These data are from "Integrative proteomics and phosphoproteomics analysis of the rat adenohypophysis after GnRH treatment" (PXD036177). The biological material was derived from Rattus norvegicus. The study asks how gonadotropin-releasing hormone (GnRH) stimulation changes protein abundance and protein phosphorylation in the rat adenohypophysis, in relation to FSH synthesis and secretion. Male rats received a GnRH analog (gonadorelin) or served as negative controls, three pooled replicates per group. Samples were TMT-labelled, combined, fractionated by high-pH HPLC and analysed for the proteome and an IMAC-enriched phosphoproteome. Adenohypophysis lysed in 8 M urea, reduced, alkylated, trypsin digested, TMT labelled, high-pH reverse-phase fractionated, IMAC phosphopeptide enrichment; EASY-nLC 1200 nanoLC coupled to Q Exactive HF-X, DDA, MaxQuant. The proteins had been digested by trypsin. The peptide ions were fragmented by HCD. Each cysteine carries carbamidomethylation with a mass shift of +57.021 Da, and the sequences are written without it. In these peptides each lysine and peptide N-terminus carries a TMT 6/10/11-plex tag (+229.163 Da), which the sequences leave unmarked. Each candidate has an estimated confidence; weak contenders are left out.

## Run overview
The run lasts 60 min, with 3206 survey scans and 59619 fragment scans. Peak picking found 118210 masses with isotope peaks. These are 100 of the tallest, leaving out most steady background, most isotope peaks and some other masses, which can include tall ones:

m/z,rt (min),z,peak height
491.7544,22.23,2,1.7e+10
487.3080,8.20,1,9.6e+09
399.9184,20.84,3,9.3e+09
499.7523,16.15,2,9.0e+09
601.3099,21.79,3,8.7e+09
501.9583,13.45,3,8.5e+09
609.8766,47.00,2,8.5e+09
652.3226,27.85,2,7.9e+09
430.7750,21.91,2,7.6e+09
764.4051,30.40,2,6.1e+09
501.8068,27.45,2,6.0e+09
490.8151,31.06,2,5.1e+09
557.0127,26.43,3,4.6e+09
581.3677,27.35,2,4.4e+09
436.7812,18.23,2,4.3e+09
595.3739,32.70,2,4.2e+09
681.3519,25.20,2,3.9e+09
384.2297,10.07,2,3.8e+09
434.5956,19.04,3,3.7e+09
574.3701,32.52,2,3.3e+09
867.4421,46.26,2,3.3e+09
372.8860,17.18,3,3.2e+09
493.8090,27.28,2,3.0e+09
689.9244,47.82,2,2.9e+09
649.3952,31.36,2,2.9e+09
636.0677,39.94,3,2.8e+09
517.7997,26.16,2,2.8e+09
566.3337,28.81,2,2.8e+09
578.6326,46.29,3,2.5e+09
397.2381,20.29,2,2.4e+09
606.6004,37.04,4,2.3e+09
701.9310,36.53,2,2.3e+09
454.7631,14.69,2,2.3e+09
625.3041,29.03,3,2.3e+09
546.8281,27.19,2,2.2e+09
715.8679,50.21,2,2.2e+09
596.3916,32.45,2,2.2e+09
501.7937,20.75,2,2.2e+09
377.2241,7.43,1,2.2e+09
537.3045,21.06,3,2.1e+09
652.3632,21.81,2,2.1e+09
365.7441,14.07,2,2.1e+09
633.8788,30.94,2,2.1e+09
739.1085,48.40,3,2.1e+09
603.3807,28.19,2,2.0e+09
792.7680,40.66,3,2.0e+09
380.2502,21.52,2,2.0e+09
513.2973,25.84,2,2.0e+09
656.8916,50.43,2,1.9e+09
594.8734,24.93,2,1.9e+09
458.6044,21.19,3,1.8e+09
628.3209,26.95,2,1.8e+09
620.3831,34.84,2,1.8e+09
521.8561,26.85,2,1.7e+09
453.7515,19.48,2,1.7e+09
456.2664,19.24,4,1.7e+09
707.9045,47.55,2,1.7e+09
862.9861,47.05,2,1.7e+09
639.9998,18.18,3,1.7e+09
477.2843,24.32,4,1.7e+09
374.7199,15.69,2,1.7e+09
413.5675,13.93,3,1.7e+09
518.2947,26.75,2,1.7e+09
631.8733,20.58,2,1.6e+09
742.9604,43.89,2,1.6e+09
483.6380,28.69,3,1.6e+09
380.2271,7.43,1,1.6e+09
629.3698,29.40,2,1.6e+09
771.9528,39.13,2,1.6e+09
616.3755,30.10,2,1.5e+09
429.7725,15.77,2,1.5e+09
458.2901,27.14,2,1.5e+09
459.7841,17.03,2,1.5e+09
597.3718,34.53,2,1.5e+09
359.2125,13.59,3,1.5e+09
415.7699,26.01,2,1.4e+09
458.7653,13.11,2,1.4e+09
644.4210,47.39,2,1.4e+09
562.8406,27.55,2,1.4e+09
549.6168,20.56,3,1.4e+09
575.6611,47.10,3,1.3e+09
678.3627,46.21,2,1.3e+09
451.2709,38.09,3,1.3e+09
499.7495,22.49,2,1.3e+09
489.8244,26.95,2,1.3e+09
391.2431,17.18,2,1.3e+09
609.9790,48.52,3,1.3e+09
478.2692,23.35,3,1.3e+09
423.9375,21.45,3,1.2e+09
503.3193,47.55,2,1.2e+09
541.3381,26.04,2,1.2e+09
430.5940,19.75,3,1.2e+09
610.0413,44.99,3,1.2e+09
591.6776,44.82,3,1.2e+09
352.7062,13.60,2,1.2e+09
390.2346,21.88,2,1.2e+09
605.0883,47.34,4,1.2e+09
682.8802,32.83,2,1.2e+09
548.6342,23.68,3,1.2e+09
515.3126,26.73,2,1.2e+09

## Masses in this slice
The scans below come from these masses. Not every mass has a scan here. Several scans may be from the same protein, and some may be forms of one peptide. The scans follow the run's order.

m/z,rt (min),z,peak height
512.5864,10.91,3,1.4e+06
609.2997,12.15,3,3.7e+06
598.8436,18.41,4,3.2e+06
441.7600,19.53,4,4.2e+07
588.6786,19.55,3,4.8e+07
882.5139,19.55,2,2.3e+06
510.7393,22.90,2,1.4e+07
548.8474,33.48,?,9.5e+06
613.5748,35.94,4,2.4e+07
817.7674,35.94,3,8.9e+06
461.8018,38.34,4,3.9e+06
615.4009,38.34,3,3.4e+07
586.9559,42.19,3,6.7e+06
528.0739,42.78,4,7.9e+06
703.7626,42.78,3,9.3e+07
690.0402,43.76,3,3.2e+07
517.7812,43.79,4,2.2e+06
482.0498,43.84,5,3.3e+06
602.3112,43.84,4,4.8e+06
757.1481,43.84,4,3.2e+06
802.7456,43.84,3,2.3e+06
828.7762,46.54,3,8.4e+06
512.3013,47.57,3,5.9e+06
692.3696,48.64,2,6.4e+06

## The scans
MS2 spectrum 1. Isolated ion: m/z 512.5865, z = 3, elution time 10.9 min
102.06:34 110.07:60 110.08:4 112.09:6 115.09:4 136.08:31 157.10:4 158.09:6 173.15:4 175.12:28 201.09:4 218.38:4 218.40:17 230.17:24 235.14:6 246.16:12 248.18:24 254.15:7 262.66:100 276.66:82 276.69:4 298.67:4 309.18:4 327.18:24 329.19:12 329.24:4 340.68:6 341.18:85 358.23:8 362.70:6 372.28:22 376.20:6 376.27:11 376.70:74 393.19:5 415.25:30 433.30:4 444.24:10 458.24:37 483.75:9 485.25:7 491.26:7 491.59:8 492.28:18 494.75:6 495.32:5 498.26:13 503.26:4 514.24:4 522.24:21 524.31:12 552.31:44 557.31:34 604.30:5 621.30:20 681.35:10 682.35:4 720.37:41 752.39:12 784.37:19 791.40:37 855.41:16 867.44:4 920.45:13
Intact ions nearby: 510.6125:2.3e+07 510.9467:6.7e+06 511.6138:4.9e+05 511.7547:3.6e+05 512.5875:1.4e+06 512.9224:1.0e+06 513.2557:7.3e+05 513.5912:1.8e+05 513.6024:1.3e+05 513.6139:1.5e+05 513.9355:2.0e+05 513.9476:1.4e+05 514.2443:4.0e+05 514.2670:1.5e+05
Peaks accounted for: immonium E at 102.06 | immonium H at 110.07 | immonium R-17 at 112.09 | immonium Y at 136.08 | y1-17 at 158.09 | y1 at 175.12 | internal EA at 201.09 | intact tag at 230.17 | y2 at 246.16 | b3(2+) at 276.66 | y3-64 at 329.19 | b4(2+) at 341.18 | b1 at 358.23 | b5(2+) at 376.70 | y3 at 393.19 | b2 at 415.25 | y4-64 at 458.24 | parent-64(3+) at 491.26 | parent-64(3+) 13C at 491.59 | y4 at 522.24 | a3 at 524.31 | b3 at 552.31 | y5-64 at 557.31 | y5 at 621.30 | b4 at 681.35 | y6-64 at 720.37 | b5 at 752.39 | y6 at 784.37 | y7-64 at 791.40 | y7 at 855.41 | y8-64 at 920.45
Possible identities:
- QGHEAYVEM[Oxidation]AR: secure

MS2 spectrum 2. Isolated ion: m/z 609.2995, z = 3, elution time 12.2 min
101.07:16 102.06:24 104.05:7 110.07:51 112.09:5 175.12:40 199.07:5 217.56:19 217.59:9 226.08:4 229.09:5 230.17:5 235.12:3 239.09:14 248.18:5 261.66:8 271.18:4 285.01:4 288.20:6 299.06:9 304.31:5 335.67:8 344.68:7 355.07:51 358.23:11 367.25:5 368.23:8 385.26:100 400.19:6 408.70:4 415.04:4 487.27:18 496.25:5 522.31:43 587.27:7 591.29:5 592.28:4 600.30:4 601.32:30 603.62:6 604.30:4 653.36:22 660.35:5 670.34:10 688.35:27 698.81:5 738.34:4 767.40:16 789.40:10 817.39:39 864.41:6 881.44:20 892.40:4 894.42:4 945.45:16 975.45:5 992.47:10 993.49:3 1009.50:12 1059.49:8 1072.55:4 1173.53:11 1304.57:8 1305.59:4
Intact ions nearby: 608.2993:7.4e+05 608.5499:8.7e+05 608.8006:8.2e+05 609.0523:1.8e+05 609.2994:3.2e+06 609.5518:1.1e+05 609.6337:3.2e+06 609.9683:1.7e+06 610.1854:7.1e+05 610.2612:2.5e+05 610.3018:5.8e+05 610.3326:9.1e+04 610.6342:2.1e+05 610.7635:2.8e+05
Peaks accounted for: immonium Q at 101.07 | immonium E at 102.06 | immonium M at 104.05 | immonium H at 110.07 | immonium R-17 at 112.09 | y1 at 175.12 | internal NN at 229.09 | intact tag at 230.17 | internal HP at 235.12 | y4(2+) at 261.66 | y2-17 at 271.18 | y2 at 288.20 | b1 at 358.23 | y3-18 at 367.25 | y3-17 at 368.23 | y3 at 385.26 | b2 at 487.27 | y4 at 522.31 | b3 at 601.32 | parent-17(3+) at 603.62 | y5 at 653.36 | a4 at 660.35 | b4-18 at 670.34 | b4 at 688.35 | y6 at 767.40 | a5 at 789.40 | b5 at 817.39 | y7 at 881.44 | b6 at 945.45 | y8-17 at 992.47 | y8 at 1009.50 | b7 at 1059.49 | b8 at 1173.53 | b9 at 1304.57
Possible identities:
- QENSEQNNMHPIR: secure

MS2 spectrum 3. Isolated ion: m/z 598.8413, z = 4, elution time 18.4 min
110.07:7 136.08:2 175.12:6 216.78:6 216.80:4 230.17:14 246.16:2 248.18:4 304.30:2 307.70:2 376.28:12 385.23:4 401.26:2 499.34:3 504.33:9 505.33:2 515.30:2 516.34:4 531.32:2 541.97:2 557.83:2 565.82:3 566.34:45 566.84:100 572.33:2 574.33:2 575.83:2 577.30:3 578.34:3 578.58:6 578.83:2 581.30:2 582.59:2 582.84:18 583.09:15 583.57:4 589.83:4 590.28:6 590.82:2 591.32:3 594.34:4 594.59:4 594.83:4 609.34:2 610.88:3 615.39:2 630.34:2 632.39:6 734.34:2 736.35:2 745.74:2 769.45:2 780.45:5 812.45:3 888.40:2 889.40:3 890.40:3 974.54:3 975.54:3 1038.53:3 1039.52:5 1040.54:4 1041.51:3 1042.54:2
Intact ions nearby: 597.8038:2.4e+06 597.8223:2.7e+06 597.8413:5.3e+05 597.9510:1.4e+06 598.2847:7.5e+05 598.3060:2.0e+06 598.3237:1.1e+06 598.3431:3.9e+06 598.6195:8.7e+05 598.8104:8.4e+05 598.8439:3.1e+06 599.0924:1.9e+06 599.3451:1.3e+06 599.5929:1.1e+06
Peaks accounted for: immonium H at 110.07 | intact tag at 230.17 | y1 at 376.28 | y4(2+) at 385.23 | b3(2+) at 401.26 | y2 at 504.33 | b10(3+) at 541.97 | b6-18(2+) at 566.34 | parent-64(4+) at 582.84 | parent-64(4+) 13C at 583.09 | parent-18(4+) at 594.34 | parent-17(4+) at 594.59 | b12(3+) at 630.34 | y3 at 632.39 | y4 at 769.45 | b10(2+) at 812.45
Possible identities:
- DVKPHNVM[Oxidation]IDHQQK: probable

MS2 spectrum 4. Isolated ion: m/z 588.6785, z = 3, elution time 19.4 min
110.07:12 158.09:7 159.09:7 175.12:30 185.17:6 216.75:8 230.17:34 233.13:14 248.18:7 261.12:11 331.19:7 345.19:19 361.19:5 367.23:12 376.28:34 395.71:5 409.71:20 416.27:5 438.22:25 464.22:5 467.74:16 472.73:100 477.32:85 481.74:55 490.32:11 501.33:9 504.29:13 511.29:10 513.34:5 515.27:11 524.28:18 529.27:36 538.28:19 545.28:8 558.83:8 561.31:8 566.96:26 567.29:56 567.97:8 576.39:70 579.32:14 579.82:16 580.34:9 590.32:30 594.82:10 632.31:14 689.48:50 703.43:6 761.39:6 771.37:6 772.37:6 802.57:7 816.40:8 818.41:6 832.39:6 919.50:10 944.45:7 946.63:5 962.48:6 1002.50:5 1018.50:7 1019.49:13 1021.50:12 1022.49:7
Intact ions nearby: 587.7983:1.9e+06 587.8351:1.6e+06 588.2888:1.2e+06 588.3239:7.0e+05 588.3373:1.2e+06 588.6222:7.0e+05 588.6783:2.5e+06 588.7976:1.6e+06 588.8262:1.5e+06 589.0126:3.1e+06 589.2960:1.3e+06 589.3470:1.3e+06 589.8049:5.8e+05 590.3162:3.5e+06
Peaks accounted for: immonium H at 110.07 | intact tag at 230.17 | b4(2+) at 345.19 | b1 at 367.23 | y1 at 376.28 | b5(2+) at 409.71 | b6(2+) at 438.22 | b7-18(2+) at 472.73 | y2 at 477.32 | b7(2+) at 481.74 | b2 at 504.29 | b8-18(2+) at 529.27 | b8(2+) at 538.28 | b3 at 561.31 | y3 at 576.39 | b9(2+) at 594.82 | y4 at 689.48 | y5 at 802.57 | b5 at 818.41 | b7-18 at 944.45
Possible identities:
- HHGQEGSILVTK: secure

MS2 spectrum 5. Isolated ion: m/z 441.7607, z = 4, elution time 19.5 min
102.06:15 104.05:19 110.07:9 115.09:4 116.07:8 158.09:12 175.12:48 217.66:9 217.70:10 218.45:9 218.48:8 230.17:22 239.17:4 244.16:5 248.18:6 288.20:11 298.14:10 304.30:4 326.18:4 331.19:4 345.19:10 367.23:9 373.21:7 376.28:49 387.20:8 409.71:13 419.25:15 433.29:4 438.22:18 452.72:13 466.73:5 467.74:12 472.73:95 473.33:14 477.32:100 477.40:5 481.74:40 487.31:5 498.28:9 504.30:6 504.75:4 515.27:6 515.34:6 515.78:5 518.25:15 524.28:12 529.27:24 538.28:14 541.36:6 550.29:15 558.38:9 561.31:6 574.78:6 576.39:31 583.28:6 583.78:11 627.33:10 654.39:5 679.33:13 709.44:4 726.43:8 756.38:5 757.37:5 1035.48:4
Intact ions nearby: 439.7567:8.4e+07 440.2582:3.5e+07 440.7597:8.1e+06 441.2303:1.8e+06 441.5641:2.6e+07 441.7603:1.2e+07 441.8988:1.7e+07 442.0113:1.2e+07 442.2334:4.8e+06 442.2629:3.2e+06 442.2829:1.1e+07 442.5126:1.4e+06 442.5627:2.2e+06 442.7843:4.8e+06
The same neutral mass as scan 4, at another charge and at about the same time. Shared peaks include scan 4's b4(2+), b5(2+), b6(2+), b7(2+), b8(2+), y1, y2 and y3.
Peaks accounted for: immonium E at 102.06 | immonium H at 110.07 | intact tag at 230.17 | y2(2+) at 239.17 | b4(2+) at 345.19 | b1 at 367.23 | y1 at 376.28 | b5(2+) at 409.71 | b6(2+) at 438.22 | b7-18(2+) at 472.73 | y2 at 477.32 | b7(2+) at 481.74 | b8-18(2+) at 529.27 | b8(2+) at 538.28 | y3-18 at 558.38 | b3 at 561.31 | y3 at 576.39
Possible identities:
- HHGQEGSILVTK: secure
Another precursor seems to contribute: REEEMMIR (3+), giving y1 at 175.12 | y2 at 288.20 | y3 at 419.25 | y4 at 550.29 | y5 at 679.33 | b6 at 1035.48

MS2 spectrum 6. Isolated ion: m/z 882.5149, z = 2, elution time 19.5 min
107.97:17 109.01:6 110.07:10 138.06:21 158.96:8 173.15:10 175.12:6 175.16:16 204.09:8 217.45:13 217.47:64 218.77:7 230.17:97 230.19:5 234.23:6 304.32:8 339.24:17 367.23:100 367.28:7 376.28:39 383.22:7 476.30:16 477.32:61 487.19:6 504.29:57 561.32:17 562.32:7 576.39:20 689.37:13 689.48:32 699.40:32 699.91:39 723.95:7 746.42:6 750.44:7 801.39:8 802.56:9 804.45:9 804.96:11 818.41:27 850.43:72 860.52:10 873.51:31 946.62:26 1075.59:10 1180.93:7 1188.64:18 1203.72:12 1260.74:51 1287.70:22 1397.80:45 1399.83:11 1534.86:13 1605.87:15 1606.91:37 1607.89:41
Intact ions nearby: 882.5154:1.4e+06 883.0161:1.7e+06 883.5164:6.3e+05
The same neutral mass as scan 5, at another charge and at about the same time. The peaks in common include scan 5's b1, b3, y1, y2 and y3.
Peaks accounted for: immonium H at 110.07 | intact tag at 230.17 | a1 at 339.24 | b1 at 367.23 | y1 at 376.28 | a2 at 476.30 | y2 at 477.32 | b2 at 504.29 | b3 at 561.32 | y3 at 576.39 | b4 at 689.37 | y4 at 689.48 | y11(2+) at 699.40 | y11(2+) 13C at 699.91 | b5-17 at 801.39 | y5 at 802.56 | b5 at 818.41 | parent-18(2+) at 873.51 | y7 at 946.62 | b9 at 1188.64 | y9 at 1203.72 | y10 at 1260.74 | b10 at 1287.70 | y11 at 1397.80
Possible identities:
- HHGQEGSILVTK: secure

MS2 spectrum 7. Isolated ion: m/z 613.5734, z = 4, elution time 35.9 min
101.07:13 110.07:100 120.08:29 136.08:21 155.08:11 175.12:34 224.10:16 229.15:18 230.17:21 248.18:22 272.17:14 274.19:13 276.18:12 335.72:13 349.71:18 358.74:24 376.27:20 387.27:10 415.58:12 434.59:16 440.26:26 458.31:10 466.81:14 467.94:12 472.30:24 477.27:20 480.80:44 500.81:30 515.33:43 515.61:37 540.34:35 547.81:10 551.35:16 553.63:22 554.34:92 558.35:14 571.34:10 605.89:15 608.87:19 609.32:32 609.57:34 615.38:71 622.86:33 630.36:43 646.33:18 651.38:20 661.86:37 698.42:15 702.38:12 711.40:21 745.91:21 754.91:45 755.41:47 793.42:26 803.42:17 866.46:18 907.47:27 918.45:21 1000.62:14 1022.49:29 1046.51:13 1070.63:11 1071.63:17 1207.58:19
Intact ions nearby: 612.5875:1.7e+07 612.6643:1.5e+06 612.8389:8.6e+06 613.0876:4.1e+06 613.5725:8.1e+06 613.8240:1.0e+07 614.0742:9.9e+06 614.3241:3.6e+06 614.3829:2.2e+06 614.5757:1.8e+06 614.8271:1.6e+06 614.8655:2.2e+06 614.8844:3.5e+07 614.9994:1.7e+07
Peaks accounted for: immonium Q at 101.07 | immonium H at 110.07 | immonium F at 120.08 | immonium Y at 136.08 | y1 at 175.12 | intact tag at 230.17 | y2 at 274.19 | b2(2+) at 358.74 | y3 at 387.27 | b6(3+) at 415.58 | b7(3+) at 434.59 | b8(3+) at 477.27 | b4(2+) at 480.80 | y4 at 515.33 | b9(3+) at 515.61 | b10(3+) at 553.63 | b5(2+) at 554.34 | parent-17(4+) at 609.32 | parent-17(4+) 13C at 609.57 | b6(2+) at 622.86 | y5 at 630.36 | b12(3+) at 646.33 | b7(2+) at 651.38 | y6 at 793.42 | y7 at 907.47 | y8 at 1022.49 | y10 at 1207.58
Possible identities:
- KEPFFHGQDNYDQLVR: probable

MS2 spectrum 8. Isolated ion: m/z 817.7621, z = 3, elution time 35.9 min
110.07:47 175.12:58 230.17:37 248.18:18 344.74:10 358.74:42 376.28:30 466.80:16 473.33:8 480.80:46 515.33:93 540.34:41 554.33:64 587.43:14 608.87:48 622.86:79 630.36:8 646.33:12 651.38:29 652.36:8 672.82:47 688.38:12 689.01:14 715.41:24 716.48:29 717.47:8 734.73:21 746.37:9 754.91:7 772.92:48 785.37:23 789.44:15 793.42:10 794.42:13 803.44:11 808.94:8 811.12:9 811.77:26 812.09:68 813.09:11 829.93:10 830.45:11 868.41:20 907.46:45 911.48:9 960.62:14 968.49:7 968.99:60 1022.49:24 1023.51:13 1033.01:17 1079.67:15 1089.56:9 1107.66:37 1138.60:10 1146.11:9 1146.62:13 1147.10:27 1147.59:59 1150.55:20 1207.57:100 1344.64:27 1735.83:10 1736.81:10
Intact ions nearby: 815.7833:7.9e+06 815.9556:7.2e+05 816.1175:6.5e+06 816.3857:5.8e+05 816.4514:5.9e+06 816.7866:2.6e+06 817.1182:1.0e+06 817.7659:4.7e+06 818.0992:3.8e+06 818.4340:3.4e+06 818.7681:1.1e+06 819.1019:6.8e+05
The same neutral mass as scan 7, in a different charge state and at about the same time. Recurring here: that scan's b7(2+), y1, y4, y5, y6, y7, y8 and y10.
Peaks accounted for: immonium H at 110.07 | y1 at 175.12 | intact tag at 230.17 | b2(2+) at 358.74 | b4(2+) at 480.80 | y4 at 515.33 | b5(2+) at 554.33 | b1 at 587.43 | b6(2+) at 622.86 | y5 at 630.36 | b7(2+) at 651.38 | y11(2+) at 672.82 | b8(2+) at 715.41 | b9(2+) at 772.92 | y6 at 793.42 | parent-18(3+) at 811.77 | parent-17(3+) at 812.09 | b10(2+) at 829.93 | y14(2+) at 868.41 | y7 at 907.46 | b11(2+) at 911.48 | b12(2+) at 968.99 | y8 at 1022.49 | b13(2+) at 1033.01 | a5 at 1079.67 | b14(2+) at 1089.56 | b5 at 1107.66 | y9 at 1150.55 | y10 at 1207.57 | y11 at 1344.64 | y14 at 1735.83
Possible identities:
- KEPFFHGQDNYDQLVR: probable

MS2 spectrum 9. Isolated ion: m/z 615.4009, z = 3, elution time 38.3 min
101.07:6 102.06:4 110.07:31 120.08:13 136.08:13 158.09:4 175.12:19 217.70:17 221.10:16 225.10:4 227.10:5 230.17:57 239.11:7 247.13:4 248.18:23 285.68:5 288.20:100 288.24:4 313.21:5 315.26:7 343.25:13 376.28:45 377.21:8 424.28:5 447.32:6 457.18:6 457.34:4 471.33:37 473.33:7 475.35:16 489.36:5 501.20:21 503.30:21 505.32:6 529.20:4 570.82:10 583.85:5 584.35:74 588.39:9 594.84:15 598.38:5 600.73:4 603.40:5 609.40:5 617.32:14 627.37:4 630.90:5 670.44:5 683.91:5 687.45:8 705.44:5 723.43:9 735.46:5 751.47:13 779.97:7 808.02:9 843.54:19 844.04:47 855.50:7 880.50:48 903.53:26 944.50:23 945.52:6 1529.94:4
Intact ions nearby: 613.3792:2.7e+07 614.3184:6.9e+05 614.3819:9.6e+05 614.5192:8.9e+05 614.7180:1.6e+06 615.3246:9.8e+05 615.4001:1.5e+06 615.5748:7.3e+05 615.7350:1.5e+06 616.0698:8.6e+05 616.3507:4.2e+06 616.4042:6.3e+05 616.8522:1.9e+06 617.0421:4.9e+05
Peaks accounted for: immonium Q at 101.07 | immonium E at 102.06 | intact tag at 230.17 | a1 at 315.26 | b1 at 343.25 | y1 at 376.28 | b4(2+) at 471.33 | y2 at 505.32 | parent-18(3+) at 609.40 | y7(2+) at 630.90 | b8(2+) at 670.44 | y8(2+) at 687.45 | y4 at 705.44 | y9(2+) at 751.47 | y6 at 903.53
Possible identities:
- IQLKPTSIEK: secure

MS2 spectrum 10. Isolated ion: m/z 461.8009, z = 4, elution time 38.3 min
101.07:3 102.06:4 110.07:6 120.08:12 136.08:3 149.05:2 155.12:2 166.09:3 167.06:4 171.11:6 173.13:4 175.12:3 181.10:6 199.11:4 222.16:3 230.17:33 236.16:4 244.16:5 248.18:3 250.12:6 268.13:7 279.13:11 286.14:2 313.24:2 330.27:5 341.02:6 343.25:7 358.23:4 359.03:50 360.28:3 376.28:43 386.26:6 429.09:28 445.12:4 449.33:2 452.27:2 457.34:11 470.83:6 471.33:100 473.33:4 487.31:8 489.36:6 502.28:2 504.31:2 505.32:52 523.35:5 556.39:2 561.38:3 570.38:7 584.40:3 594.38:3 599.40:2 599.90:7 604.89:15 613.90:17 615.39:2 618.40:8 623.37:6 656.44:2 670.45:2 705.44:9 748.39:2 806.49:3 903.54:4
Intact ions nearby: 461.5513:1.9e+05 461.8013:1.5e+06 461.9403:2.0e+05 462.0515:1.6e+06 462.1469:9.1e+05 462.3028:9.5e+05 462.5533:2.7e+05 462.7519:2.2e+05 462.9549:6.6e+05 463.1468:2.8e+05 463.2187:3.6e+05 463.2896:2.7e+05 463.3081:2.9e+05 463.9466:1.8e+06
The same neutral mass as scan 9, in a different charge state and at about the same time. The peaks in common include scan 9's b1, b4(2+), b8(2+), y1, y2, y4 and y6.
Peaks accounted for: immonium Q at 101.07 | immonium E at 102.06 | internal PT-28 at 171.11 | internal PT-18 at 181.10 | internal PT at 199.11 | intact tag at 230.17 | y2-18(2+) at 244.16 | internal PTS-18 at 268.13 | internal PTS at 286.14 | b1 at 343.25 | y1 at 376.28 | y6(2+) at 452.27 | b4(2+) at 471.33 | y2-18 at 487.31 | y2 at 505.32 | b6-18(2+) at 561.38 | b6(2+) at 570.38 | b3 at 584.40 | b7-18(2+) at 604.89 | b7(2+) at 613.90 | y3 at 618.40 | b8(2+) at 670.45 | y4 at 705.44 | y5 at 806.49 | y6 at 903.54
Possible identities:
- IQLKPTSIEK: secure

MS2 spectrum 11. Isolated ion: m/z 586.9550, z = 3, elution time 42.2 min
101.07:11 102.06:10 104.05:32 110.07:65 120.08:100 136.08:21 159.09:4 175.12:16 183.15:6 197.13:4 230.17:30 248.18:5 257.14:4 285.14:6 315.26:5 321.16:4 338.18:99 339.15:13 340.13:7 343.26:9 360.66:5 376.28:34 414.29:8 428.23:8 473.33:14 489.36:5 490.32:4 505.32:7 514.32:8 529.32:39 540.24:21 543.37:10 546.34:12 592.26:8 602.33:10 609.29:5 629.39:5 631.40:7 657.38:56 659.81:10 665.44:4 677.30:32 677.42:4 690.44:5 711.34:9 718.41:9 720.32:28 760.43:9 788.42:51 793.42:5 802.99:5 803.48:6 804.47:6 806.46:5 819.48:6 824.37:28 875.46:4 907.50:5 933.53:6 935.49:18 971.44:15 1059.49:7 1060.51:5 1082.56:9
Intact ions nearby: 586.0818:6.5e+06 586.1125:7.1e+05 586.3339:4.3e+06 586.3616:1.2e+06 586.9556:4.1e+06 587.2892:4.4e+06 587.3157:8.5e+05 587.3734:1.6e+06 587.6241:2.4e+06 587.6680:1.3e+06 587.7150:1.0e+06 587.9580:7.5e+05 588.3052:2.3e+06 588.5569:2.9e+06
Peaks accounted for: immonium Q at 101.07 | immonium M at 104.05 | immonium H at 110.07 | immonium F at 120.08 | immonium Y at 136.08 | y1 at 175.12 | intact tag at 230.17 | internal FH-28 at 257.14 | internal FH at 285.14 | a1 at 315.26 | y2-17 at 321.16 | y2 at 338.18 | y5(2+) at 339.15 | internal HSD at 340.13 | b1 at 343.26 | b2 at 414.29 | b3 at 529.32 | y4 at 540.24 | b4 at 657.38 | y5 at 677.30 | b10(2+) at 711.34 | a5 at 760.43 | b5 at 788.42 | y6 at 824.37 | a6 at 907.50 | b6 at 935.49 | y7 at 971.44 | b7 at 1082.56
Possible identities:
- IADQMFFHSDYR: secure

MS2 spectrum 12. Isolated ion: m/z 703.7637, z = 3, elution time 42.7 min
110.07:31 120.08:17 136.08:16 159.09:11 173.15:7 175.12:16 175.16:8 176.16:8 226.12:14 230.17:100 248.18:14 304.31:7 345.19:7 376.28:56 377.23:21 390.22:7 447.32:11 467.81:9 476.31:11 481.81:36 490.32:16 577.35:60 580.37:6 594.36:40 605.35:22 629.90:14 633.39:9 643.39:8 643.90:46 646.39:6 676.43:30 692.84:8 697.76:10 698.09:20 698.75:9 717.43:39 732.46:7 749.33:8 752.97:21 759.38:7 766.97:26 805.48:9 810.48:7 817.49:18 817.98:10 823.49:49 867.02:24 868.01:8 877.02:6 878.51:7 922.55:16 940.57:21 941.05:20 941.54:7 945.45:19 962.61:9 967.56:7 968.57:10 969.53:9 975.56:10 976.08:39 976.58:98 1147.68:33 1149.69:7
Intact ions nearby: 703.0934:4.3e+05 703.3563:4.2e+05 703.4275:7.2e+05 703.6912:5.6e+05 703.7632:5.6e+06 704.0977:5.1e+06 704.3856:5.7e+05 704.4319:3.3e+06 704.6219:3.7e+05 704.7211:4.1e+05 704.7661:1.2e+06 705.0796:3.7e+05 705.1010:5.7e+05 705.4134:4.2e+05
Peaks accounted for: immonium F at 120.08 | internal PQ at 226.12 | intact tag at 230.17 | y1 at 376.28 | b2 at 476.31 | b4(2+) at 481.81 | y2 at 490.32 | y3 at 577.35 | b6(2+) at 594.36 | b3 at 605.35 | b7(2+) at 643.90 | y4 at 676.43 | parent-18(3+) at 697.76 | parent-17(3+) at 698.09 | b8(2+) at 717.43 | y9(2+) at 752.97 | b9(2+) at 766.97 | y5-18 at 805.48 | b10(2+) at 810.48 | y10(2+) at 817.49 | y5 at 823.49 | y11(2+) at 867.02 | y6 at 922.55 | b4 at 962.61 | y8 at 1147.68
Possible identities:
- FVEKPQVFVSNK: secure

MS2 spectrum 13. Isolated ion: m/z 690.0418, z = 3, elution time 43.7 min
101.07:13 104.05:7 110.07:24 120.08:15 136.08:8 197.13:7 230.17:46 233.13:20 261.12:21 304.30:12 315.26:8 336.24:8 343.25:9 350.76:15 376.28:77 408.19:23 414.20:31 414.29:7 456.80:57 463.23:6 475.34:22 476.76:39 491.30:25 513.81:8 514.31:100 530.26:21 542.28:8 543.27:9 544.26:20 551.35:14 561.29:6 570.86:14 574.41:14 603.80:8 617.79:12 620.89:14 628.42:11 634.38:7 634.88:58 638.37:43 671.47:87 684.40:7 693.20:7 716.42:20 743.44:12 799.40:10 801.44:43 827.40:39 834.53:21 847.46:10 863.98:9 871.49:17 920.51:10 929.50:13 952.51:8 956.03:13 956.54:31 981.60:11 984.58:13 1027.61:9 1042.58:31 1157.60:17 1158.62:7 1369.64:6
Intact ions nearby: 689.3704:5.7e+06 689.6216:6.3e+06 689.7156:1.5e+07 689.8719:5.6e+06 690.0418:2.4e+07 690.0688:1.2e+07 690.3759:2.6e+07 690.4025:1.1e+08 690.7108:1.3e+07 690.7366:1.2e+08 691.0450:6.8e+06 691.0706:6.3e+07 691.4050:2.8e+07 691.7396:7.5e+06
Peaks accounted for: immonium M at 104.05 | immonium H at 110.07 | immonium F at 120.08 | immonium Y at 136.08 | intact tag at 230.17 | y4(2+) at 336.24 | y1 at 376.28 | internal PYF at 408.19 | b5(2+) at 414.20 | y2 at 475.34 | y6(2+) at 491.30 | b7(2+) at 544.26 | b3 at 561.29 | y3 at 574.41 | b8(2+) at 617.79 | y4 at 671.47 | a5 at 799.40 | b5 at 827.40 | y5 at 834.53 | y6 at 981.60
Possible identities:
- EAMEHPYFYPVVK: secure

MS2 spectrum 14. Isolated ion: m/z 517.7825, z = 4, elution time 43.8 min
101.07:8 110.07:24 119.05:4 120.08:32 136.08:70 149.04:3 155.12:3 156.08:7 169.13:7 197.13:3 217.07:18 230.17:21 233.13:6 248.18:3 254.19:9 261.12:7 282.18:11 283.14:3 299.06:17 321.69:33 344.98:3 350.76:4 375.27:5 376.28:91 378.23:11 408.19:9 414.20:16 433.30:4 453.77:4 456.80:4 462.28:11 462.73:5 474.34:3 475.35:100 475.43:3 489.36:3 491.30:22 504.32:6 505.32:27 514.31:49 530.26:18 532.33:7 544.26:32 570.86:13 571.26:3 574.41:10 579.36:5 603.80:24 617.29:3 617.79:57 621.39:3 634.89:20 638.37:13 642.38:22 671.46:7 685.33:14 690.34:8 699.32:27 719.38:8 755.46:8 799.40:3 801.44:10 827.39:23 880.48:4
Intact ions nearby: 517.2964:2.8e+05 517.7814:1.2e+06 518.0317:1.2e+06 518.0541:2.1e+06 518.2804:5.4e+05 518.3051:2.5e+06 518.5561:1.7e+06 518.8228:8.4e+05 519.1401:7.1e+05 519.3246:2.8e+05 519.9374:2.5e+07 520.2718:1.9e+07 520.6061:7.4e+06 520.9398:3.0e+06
Same neutral mass as scan 13, in a different charge state and at about the same time. The peaks in common include scan 13's b5(2+), b7(2+), b8(2+), y1, y2, y3, y4 and y6(2+).
Peaks accounted for: immonium H at 110.07 | immonium F at 120.08 | immonium Y at 136.08 | internal PV-28 at 169.13 | internal PV at 197.13 | intact tag at 230.17 | internal PY-28 at 233.13 | internal PY at 261.12 | y1 at 376.28 | internal PYF at 408.19 | b5(2+) at 414.20 | b6(2+) at 462.73 | y2 at 475.35 | y6(2+) at 491.30 | b7(2+) at 544.26 | internal PYFY at 571.26 | y3 at 574.41 | b8(2+) at 617.79 | y4 at 671.46 | b4 at 690.34 | b9(2+) at 699.32 | a5 at 799.40 | b5 at 827.39
Possible identities:
- EAMEHPYFYPVVK: secure

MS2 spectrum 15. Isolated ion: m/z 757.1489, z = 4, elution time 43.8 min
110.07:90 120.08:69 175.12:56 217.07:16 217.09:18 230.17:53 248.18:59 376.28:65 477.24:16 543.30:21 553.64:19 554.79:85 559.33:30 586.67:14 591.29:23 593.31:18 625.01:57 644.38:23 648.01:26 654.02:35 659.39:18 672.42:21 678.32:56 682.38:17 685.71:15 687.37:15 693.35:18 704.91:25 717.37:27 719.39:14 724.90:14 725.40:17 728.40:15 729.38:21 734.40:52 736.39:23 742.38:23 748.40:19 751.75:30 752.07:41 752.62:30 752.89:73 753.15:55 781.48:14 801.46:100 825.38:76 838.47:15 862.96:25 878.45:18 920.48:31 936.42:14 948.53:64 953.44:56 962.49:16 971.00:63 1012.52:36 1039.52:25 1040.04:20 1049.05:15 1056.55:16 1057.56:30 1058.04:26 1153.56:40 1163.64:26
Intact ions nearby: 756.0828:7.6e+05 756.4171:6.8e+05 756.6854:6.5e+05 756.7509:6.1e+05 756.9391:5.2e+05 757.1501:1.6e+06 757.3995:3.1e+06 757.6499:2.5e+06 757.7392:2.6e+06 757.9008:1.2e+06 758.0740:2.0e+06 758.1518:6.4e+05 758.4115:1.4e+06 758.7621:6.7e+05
Peaks accounted for: immonium H at 110.07 | immonium F at 120.08 | y1 at 175.12 | intact tag at 230.17 | y4 at 477.24 | b7(2+) at 543.30 | b10(3+) at 553.64 | b3 at 559.33 | b11(3+) at 586.67 | y5 at 591.29 | b12(3+) at 625.01 | b13(3+) at 654.02 | internal KVDS at 659.39 | b4 at 672.42 | y6 at 678.32 | y16(3+) at 693.35 | b15(3+) at 734.40 | y17(3+) at 742.38 | parent-17(4+) at 752.89 | parent-17(4+) 13C at 753.15 | b5 at 801.46 | y7 at 825.38 | y13(2+) at 862.96 | y14(2+) at 920.48 | y8-17 at 936.42 | b6 at 948.53 | y8 at 953.44 | y15-17(2+) at 962.49 | y15(2+) at 971.00 | y16(2+) at 1039.52 | y10 at 1153.56
Possible identities:
- ISELEFHTDKVDSIQFSNTSNR: secure

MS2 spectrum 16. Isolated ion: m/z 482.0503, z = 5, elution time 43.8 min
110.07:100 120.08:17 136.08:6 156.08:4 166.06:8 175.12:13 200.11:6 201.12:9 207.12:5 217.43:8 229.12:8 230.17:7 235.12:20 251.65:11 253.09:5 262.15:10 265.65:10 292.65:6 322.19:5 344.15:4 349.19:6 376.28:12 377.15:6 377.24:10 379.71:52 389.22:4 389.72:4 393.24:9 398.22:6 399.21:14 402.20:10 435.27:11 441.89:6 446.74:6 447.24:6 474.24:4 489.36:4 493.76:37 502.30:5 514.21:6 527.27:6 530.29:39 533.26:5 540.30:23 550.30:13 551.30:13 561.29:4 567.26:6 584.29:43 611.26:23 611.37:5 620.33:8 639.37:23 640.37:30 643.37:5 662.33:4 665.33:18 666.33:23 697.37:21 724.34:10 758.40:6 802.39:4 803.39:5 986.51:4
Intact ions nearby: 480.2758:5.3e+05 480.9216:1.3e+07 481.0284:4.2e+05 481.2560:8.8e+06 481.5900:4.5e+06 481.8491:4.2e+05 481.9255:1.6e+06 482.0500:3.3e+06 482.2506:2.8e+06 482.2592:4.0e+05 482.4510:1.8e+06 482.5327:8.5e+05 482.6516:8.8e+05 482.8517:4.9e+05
Peaks accounted for: immonium H at 110.07 | immonium F at 120.08 | immonium Y at 136.08 | y1 at 175.12 | y3(2+) at 200.11 | internal ID-28 at 201.12 | internal PH-28 at 207.12 | internal ID at 229.12 | intact tag at 230.17 | internal PH at 235.12 | y2 at 262.15 | b2(2+) at 265.65 | y5(2+) at 292.65 | b3(2+) at 322.19 | internal DLD at 344.15 | y6(2+) at 349.19 | internal FND at 377.15 | b4(2+) at 379.71 | b1 at 393.24 | y3 at 399.21 | y11(3+) at 441.89 | y12(3+) at 474.24 | b6(2+) at 493.76 | a2 at 502.30 | internal HFND at 514.21 | y4 at 527.27 | b2 at 530.29 | y5-17 at 567.26 | y5 at 584.29 | internal PHFND at 611.26 | b3 at 643.37 | y11(2+) at 662.33 | y6 at 697.37 | internal PHFNDI at 724.34 | b4 at 758.40 | b6 at 986.51
Possible identities:
- YHIDLDPHFNDILGQHSR: secure

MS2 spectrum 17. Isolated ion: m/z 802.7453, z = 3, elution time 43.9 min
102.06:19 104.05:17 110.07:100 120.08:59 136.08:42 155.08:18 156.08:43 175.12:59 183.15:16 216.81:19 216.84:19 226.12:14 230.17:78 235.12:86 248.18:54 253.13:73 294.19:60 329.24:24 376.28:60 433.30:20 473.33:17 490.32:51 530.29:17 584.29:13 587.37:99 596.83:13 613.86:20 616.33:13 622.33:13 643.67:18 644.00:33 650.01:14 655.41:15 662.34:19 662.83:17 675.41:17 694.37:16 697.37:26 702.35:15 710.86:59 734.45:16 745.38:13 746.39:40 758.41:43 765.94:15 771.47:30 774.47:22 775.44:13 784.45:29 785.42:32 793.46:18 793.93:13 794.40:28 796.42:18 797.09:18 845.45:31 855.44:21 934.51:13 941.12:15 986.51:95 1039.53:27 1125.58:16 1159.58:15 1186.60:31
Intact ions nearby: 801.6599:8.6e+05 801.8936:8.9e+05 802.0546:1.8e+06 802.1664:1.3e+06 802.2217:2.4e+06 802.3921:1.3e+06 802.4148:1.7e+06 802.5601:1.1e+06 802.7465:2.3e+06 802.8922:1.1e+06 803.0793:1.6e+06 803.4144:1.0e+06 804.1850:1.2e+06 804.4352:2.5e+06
The same neutral mass as scan 16, at another charge and at about the same time. Shared peaks include that scan's b2, b4, b6, y1, y5, y6 and y11(2+).
Peaks accounted for: immonium H at 110.07 | immonium F at 120.08 | immonium Y at 136.08 | y1 at 175.12 | intact tag at 230.17 | b2 at 530.29 | y5 at 584.29 | y11(2+) at 662.34 | y6 at 697.37 | y12-17(2+) at 702.35 | y12(2+) at 710.86 | b4 at 758.41 | b12(2+) at 855.44 | b6 at 986.51 | y9 at 1039.53 | y10 at 1186.60
Possible identities:
- YHIDLDPHFNDILGQHSR: secure

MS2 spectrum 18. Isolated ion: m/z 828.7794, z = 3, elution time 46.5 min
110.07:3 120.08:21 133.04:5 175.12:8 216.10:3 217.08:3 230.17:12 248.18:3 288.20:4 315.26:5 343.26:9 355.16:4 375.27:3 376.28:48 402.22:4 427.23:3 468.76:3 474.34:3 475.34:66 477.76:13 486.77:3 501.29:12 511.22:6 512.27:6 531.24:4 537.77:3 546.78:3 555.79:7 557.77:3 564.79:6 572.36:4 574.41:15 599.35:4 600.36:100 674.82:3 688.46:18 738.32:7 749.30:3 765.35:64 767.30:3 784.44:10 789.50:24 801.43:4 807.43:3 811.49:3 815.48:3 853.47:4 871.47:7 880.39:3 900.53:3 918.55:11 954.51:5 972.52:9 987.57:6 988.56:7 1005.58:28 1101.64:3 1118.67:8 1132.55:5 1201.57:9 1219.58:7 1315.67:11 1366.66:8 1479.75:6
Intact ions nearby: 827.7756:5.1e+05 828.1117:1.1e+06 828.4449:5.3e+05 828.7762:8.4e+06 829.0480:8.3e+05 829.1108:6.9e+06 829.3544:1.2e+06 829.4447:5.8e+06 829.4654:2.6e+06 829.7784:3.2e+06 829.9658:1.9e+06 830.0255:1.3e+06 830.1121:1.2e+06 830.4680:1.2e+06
Peaks accounted for: immonium F at 120.08 | immonium C(cam) at 133.04 | internal TN at 216.10 | internal SE at 217.08 | intact tag at 230.17 | y1 at 376.28 | b2 at 402.22 | y2 at 475.34 | b3 at 501.29 | a4 at 572.36 | y3 at 574.41 | b4 at 600.36 | y4 at 688.46 | b6 at 784.44 | y5 at 789.50 | y12(2+) at 807.43 | b7-18 at 853.47 | b7 at 871.47 | y6 at 918.55 | b8-18 at 954.51 | b8 at 972.52 | y7-18 at 987.57 | y7-17 at 988.56 | y7 at 1005.58 | y8-17 at 1101.64 | y8 at 1118.67 | b9 at 1132.55 | b10-18 at 1201.57 | b10 at 1219.58 | b11 at 1366.66 | b12 at 1479.75
Possible identities:
- GDVVPSSTCSFLSETNVVK: secure

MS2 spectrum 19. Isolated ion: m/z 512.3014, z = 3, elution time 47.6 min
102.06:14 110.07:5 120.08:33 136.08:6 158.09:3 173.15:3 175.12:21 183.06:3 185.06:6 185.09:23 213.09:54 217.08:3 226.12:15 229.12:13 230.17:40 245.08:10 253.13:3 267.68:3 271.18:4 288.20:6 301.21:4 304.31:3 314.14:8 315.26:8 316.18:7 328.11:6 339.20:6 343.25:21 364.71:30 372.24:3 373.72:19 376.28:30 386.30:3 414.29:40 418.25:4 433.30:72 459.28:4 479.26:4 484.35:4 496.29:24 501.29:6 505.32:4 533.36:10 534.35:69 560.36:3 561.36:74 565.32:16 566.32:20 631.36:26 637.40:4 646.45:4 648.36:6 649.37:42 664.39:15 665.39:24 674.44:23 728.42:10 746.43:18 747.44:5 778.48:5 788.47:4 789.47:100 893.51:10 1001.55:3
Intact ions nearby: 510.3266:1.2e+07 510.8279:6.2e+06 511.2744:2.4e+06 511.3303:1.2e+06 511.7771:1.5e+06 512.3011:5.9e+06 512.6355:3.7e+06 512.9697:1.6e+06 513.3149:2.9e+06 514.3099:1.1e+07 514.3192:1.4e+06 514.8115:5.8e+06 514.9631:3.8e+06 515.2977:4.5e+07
Peaks accounted for: immonium F at 120.08 | internal DP-28 at 185.09 | internal DP at 213.09 | internal DT at 217.08 | internal LD at 229.12 | intact tag at 230.17 | y3(2+) at 267.68 | internal PDT at 314.14 | a1 at 315.26 | y4-18(2+) at 316.18 | internal DPD at 328.11 | b1 at 343.25 | y5-18(2+) at 364.71 | y5(2+) at 373.72 | y1 at 376.28 | a2 at 386.30 | b2 at 414.29 | y2 at 433.30 | y7-17(2+) at 479.26 | a3 at 533.36 | y3 at 534.35 | b3 at 561.36 | y4-18 at 631.36 | a4 at 646.45 | y4 at 649.37 | b4 at 674.44 | y5-18 at 728.42 | y5 at 746.43 | b5 at 789.47 | b7 at 1001.55
Possible identities:
- LAFLDPDTGK: secure

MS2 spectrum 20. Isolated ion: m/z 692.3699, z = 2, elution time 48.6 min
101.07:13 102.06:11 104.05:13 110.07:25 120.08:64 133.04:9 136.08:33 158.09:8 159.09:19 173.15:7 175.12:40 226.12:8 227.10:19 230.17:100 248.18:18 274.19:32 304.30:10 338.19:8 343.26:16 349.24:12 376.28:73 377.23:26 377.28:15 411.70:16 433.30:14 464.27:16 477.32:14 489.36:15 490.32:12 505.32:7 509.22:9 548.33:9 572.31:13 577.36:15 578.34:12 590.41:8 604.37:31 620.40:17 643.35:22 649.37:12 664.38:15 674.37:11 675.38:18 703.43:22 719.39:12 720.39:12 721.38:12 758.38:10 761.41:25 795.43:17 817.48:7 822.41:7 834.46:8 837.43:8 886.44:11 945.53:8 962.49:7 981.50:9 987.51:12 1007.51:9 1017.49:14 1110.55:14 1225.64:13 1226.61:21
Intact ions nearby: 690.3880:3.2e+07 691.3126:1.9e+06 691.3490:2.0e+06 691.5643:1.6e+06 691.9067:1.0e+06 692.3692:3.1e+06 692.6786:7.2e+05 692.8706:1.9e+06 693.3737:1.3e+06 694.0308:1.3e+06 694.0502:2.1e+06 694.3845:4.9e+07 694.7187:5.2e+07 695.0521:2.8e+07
Peaks accounted for: immonium E at 102.06 | immonium M at 104.05 | immonium F at 120.08 | y1-17 at 158.09 | immonium W at 159.09 | y1 at 175.12 | intact tag at 230.17 | y2 at 274.19 | a1 at 349.24 | b1 at 377.23 | b2 at 464.27 | b4 at 664.38 | b5 at 795.43 | b6 at 981.50 | y8 at 1007.51 | b7 at 1110.55
Possible identities:
- FSSLMWEVR: secure

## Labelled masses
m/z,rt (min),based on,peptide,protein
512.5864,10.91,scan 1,QGHEAYVEM[Oxidation]AR,Phip
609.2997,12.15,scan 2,QENSEQNNMHPIR,Phip
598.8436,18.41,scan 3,DVKPHNVM[Oxidation]IDHQQK,Csnk2a2
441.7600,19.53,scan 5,HHGQEGSILVTK,Gmppb
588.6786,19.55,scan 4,HHGQEGSILVTK,Gmppb
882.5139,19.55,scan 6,HHGQEGSILVTK,Gmppb
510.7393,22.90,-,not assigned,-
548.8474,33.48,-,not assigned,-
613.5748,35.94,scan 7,KEPFFHGQDNYDQLVR,Csnk2a2
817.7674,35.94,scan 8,KEPFFHGQDNYDQLVR,Csnk2a2
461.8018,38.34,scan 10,IQLKPTSIEK,Gmppb
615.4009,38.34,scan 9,IQLKPTSIEK,Gmppb
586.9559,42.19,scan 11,IADQMFFHSDYR,Phip
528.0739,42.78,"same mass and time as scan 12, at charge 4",FVEKPQVFVSNK,Gmppb
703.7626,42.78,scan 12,FVEKPQVFVSNK,Gmppb
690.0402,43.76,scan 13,EAMEHPYFYPVVK,Csnk2a2
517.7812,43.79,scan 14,EAMEHPYFYPVVK,Csnk2a2
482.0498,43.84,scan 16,YHIDLDPHFNDILGQHSR,Csnk2a2
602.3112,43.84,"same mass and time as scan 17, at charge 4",YHIDLDPHFNDILGQHSR,Csnk2a2
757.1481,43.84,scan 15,ISELEFHTDKVDSIQFSNTSNR,Phip
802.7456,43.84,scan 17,YHIDLDPHFNDILGQHSR,Csnk2a2
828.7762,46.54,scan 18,GDVVPSSTCSFLSETNVVK,Phip
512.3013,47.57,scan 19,LAFLDPDTGK,Phip
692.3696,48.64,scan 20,FSSLMWEVR,Phip

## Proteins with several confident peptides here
- Scans 1, 2, 11, 15, 18, 19 and 20: 7 peptides of Pleckstrin homology domain interacting protein (Phip, F1M3B3). These scans cover residues 358-379, 552-563, 969-979, 1023-1032, 1221-1229 and 1680-1711 of its 1830 residues.
- Scans 3, 7, 8, 13, 14, 16 and 17: 4 peptides of Casein kinase II subunit alpha (Csnk2a2, B4F7A9). These scans cover residues 157-170, 230-245, 262-279 and 318-330 of its 350 residues.
- Scans 4, 5, 6, 9, 10 and 12: 3 peptides of Mannose-1-phosphate guanylyltransferase catalytic subunit beta (Gmppb, A6I329). These scans cover residues 126-137, 159-170 and 186-195 of its 360 residues.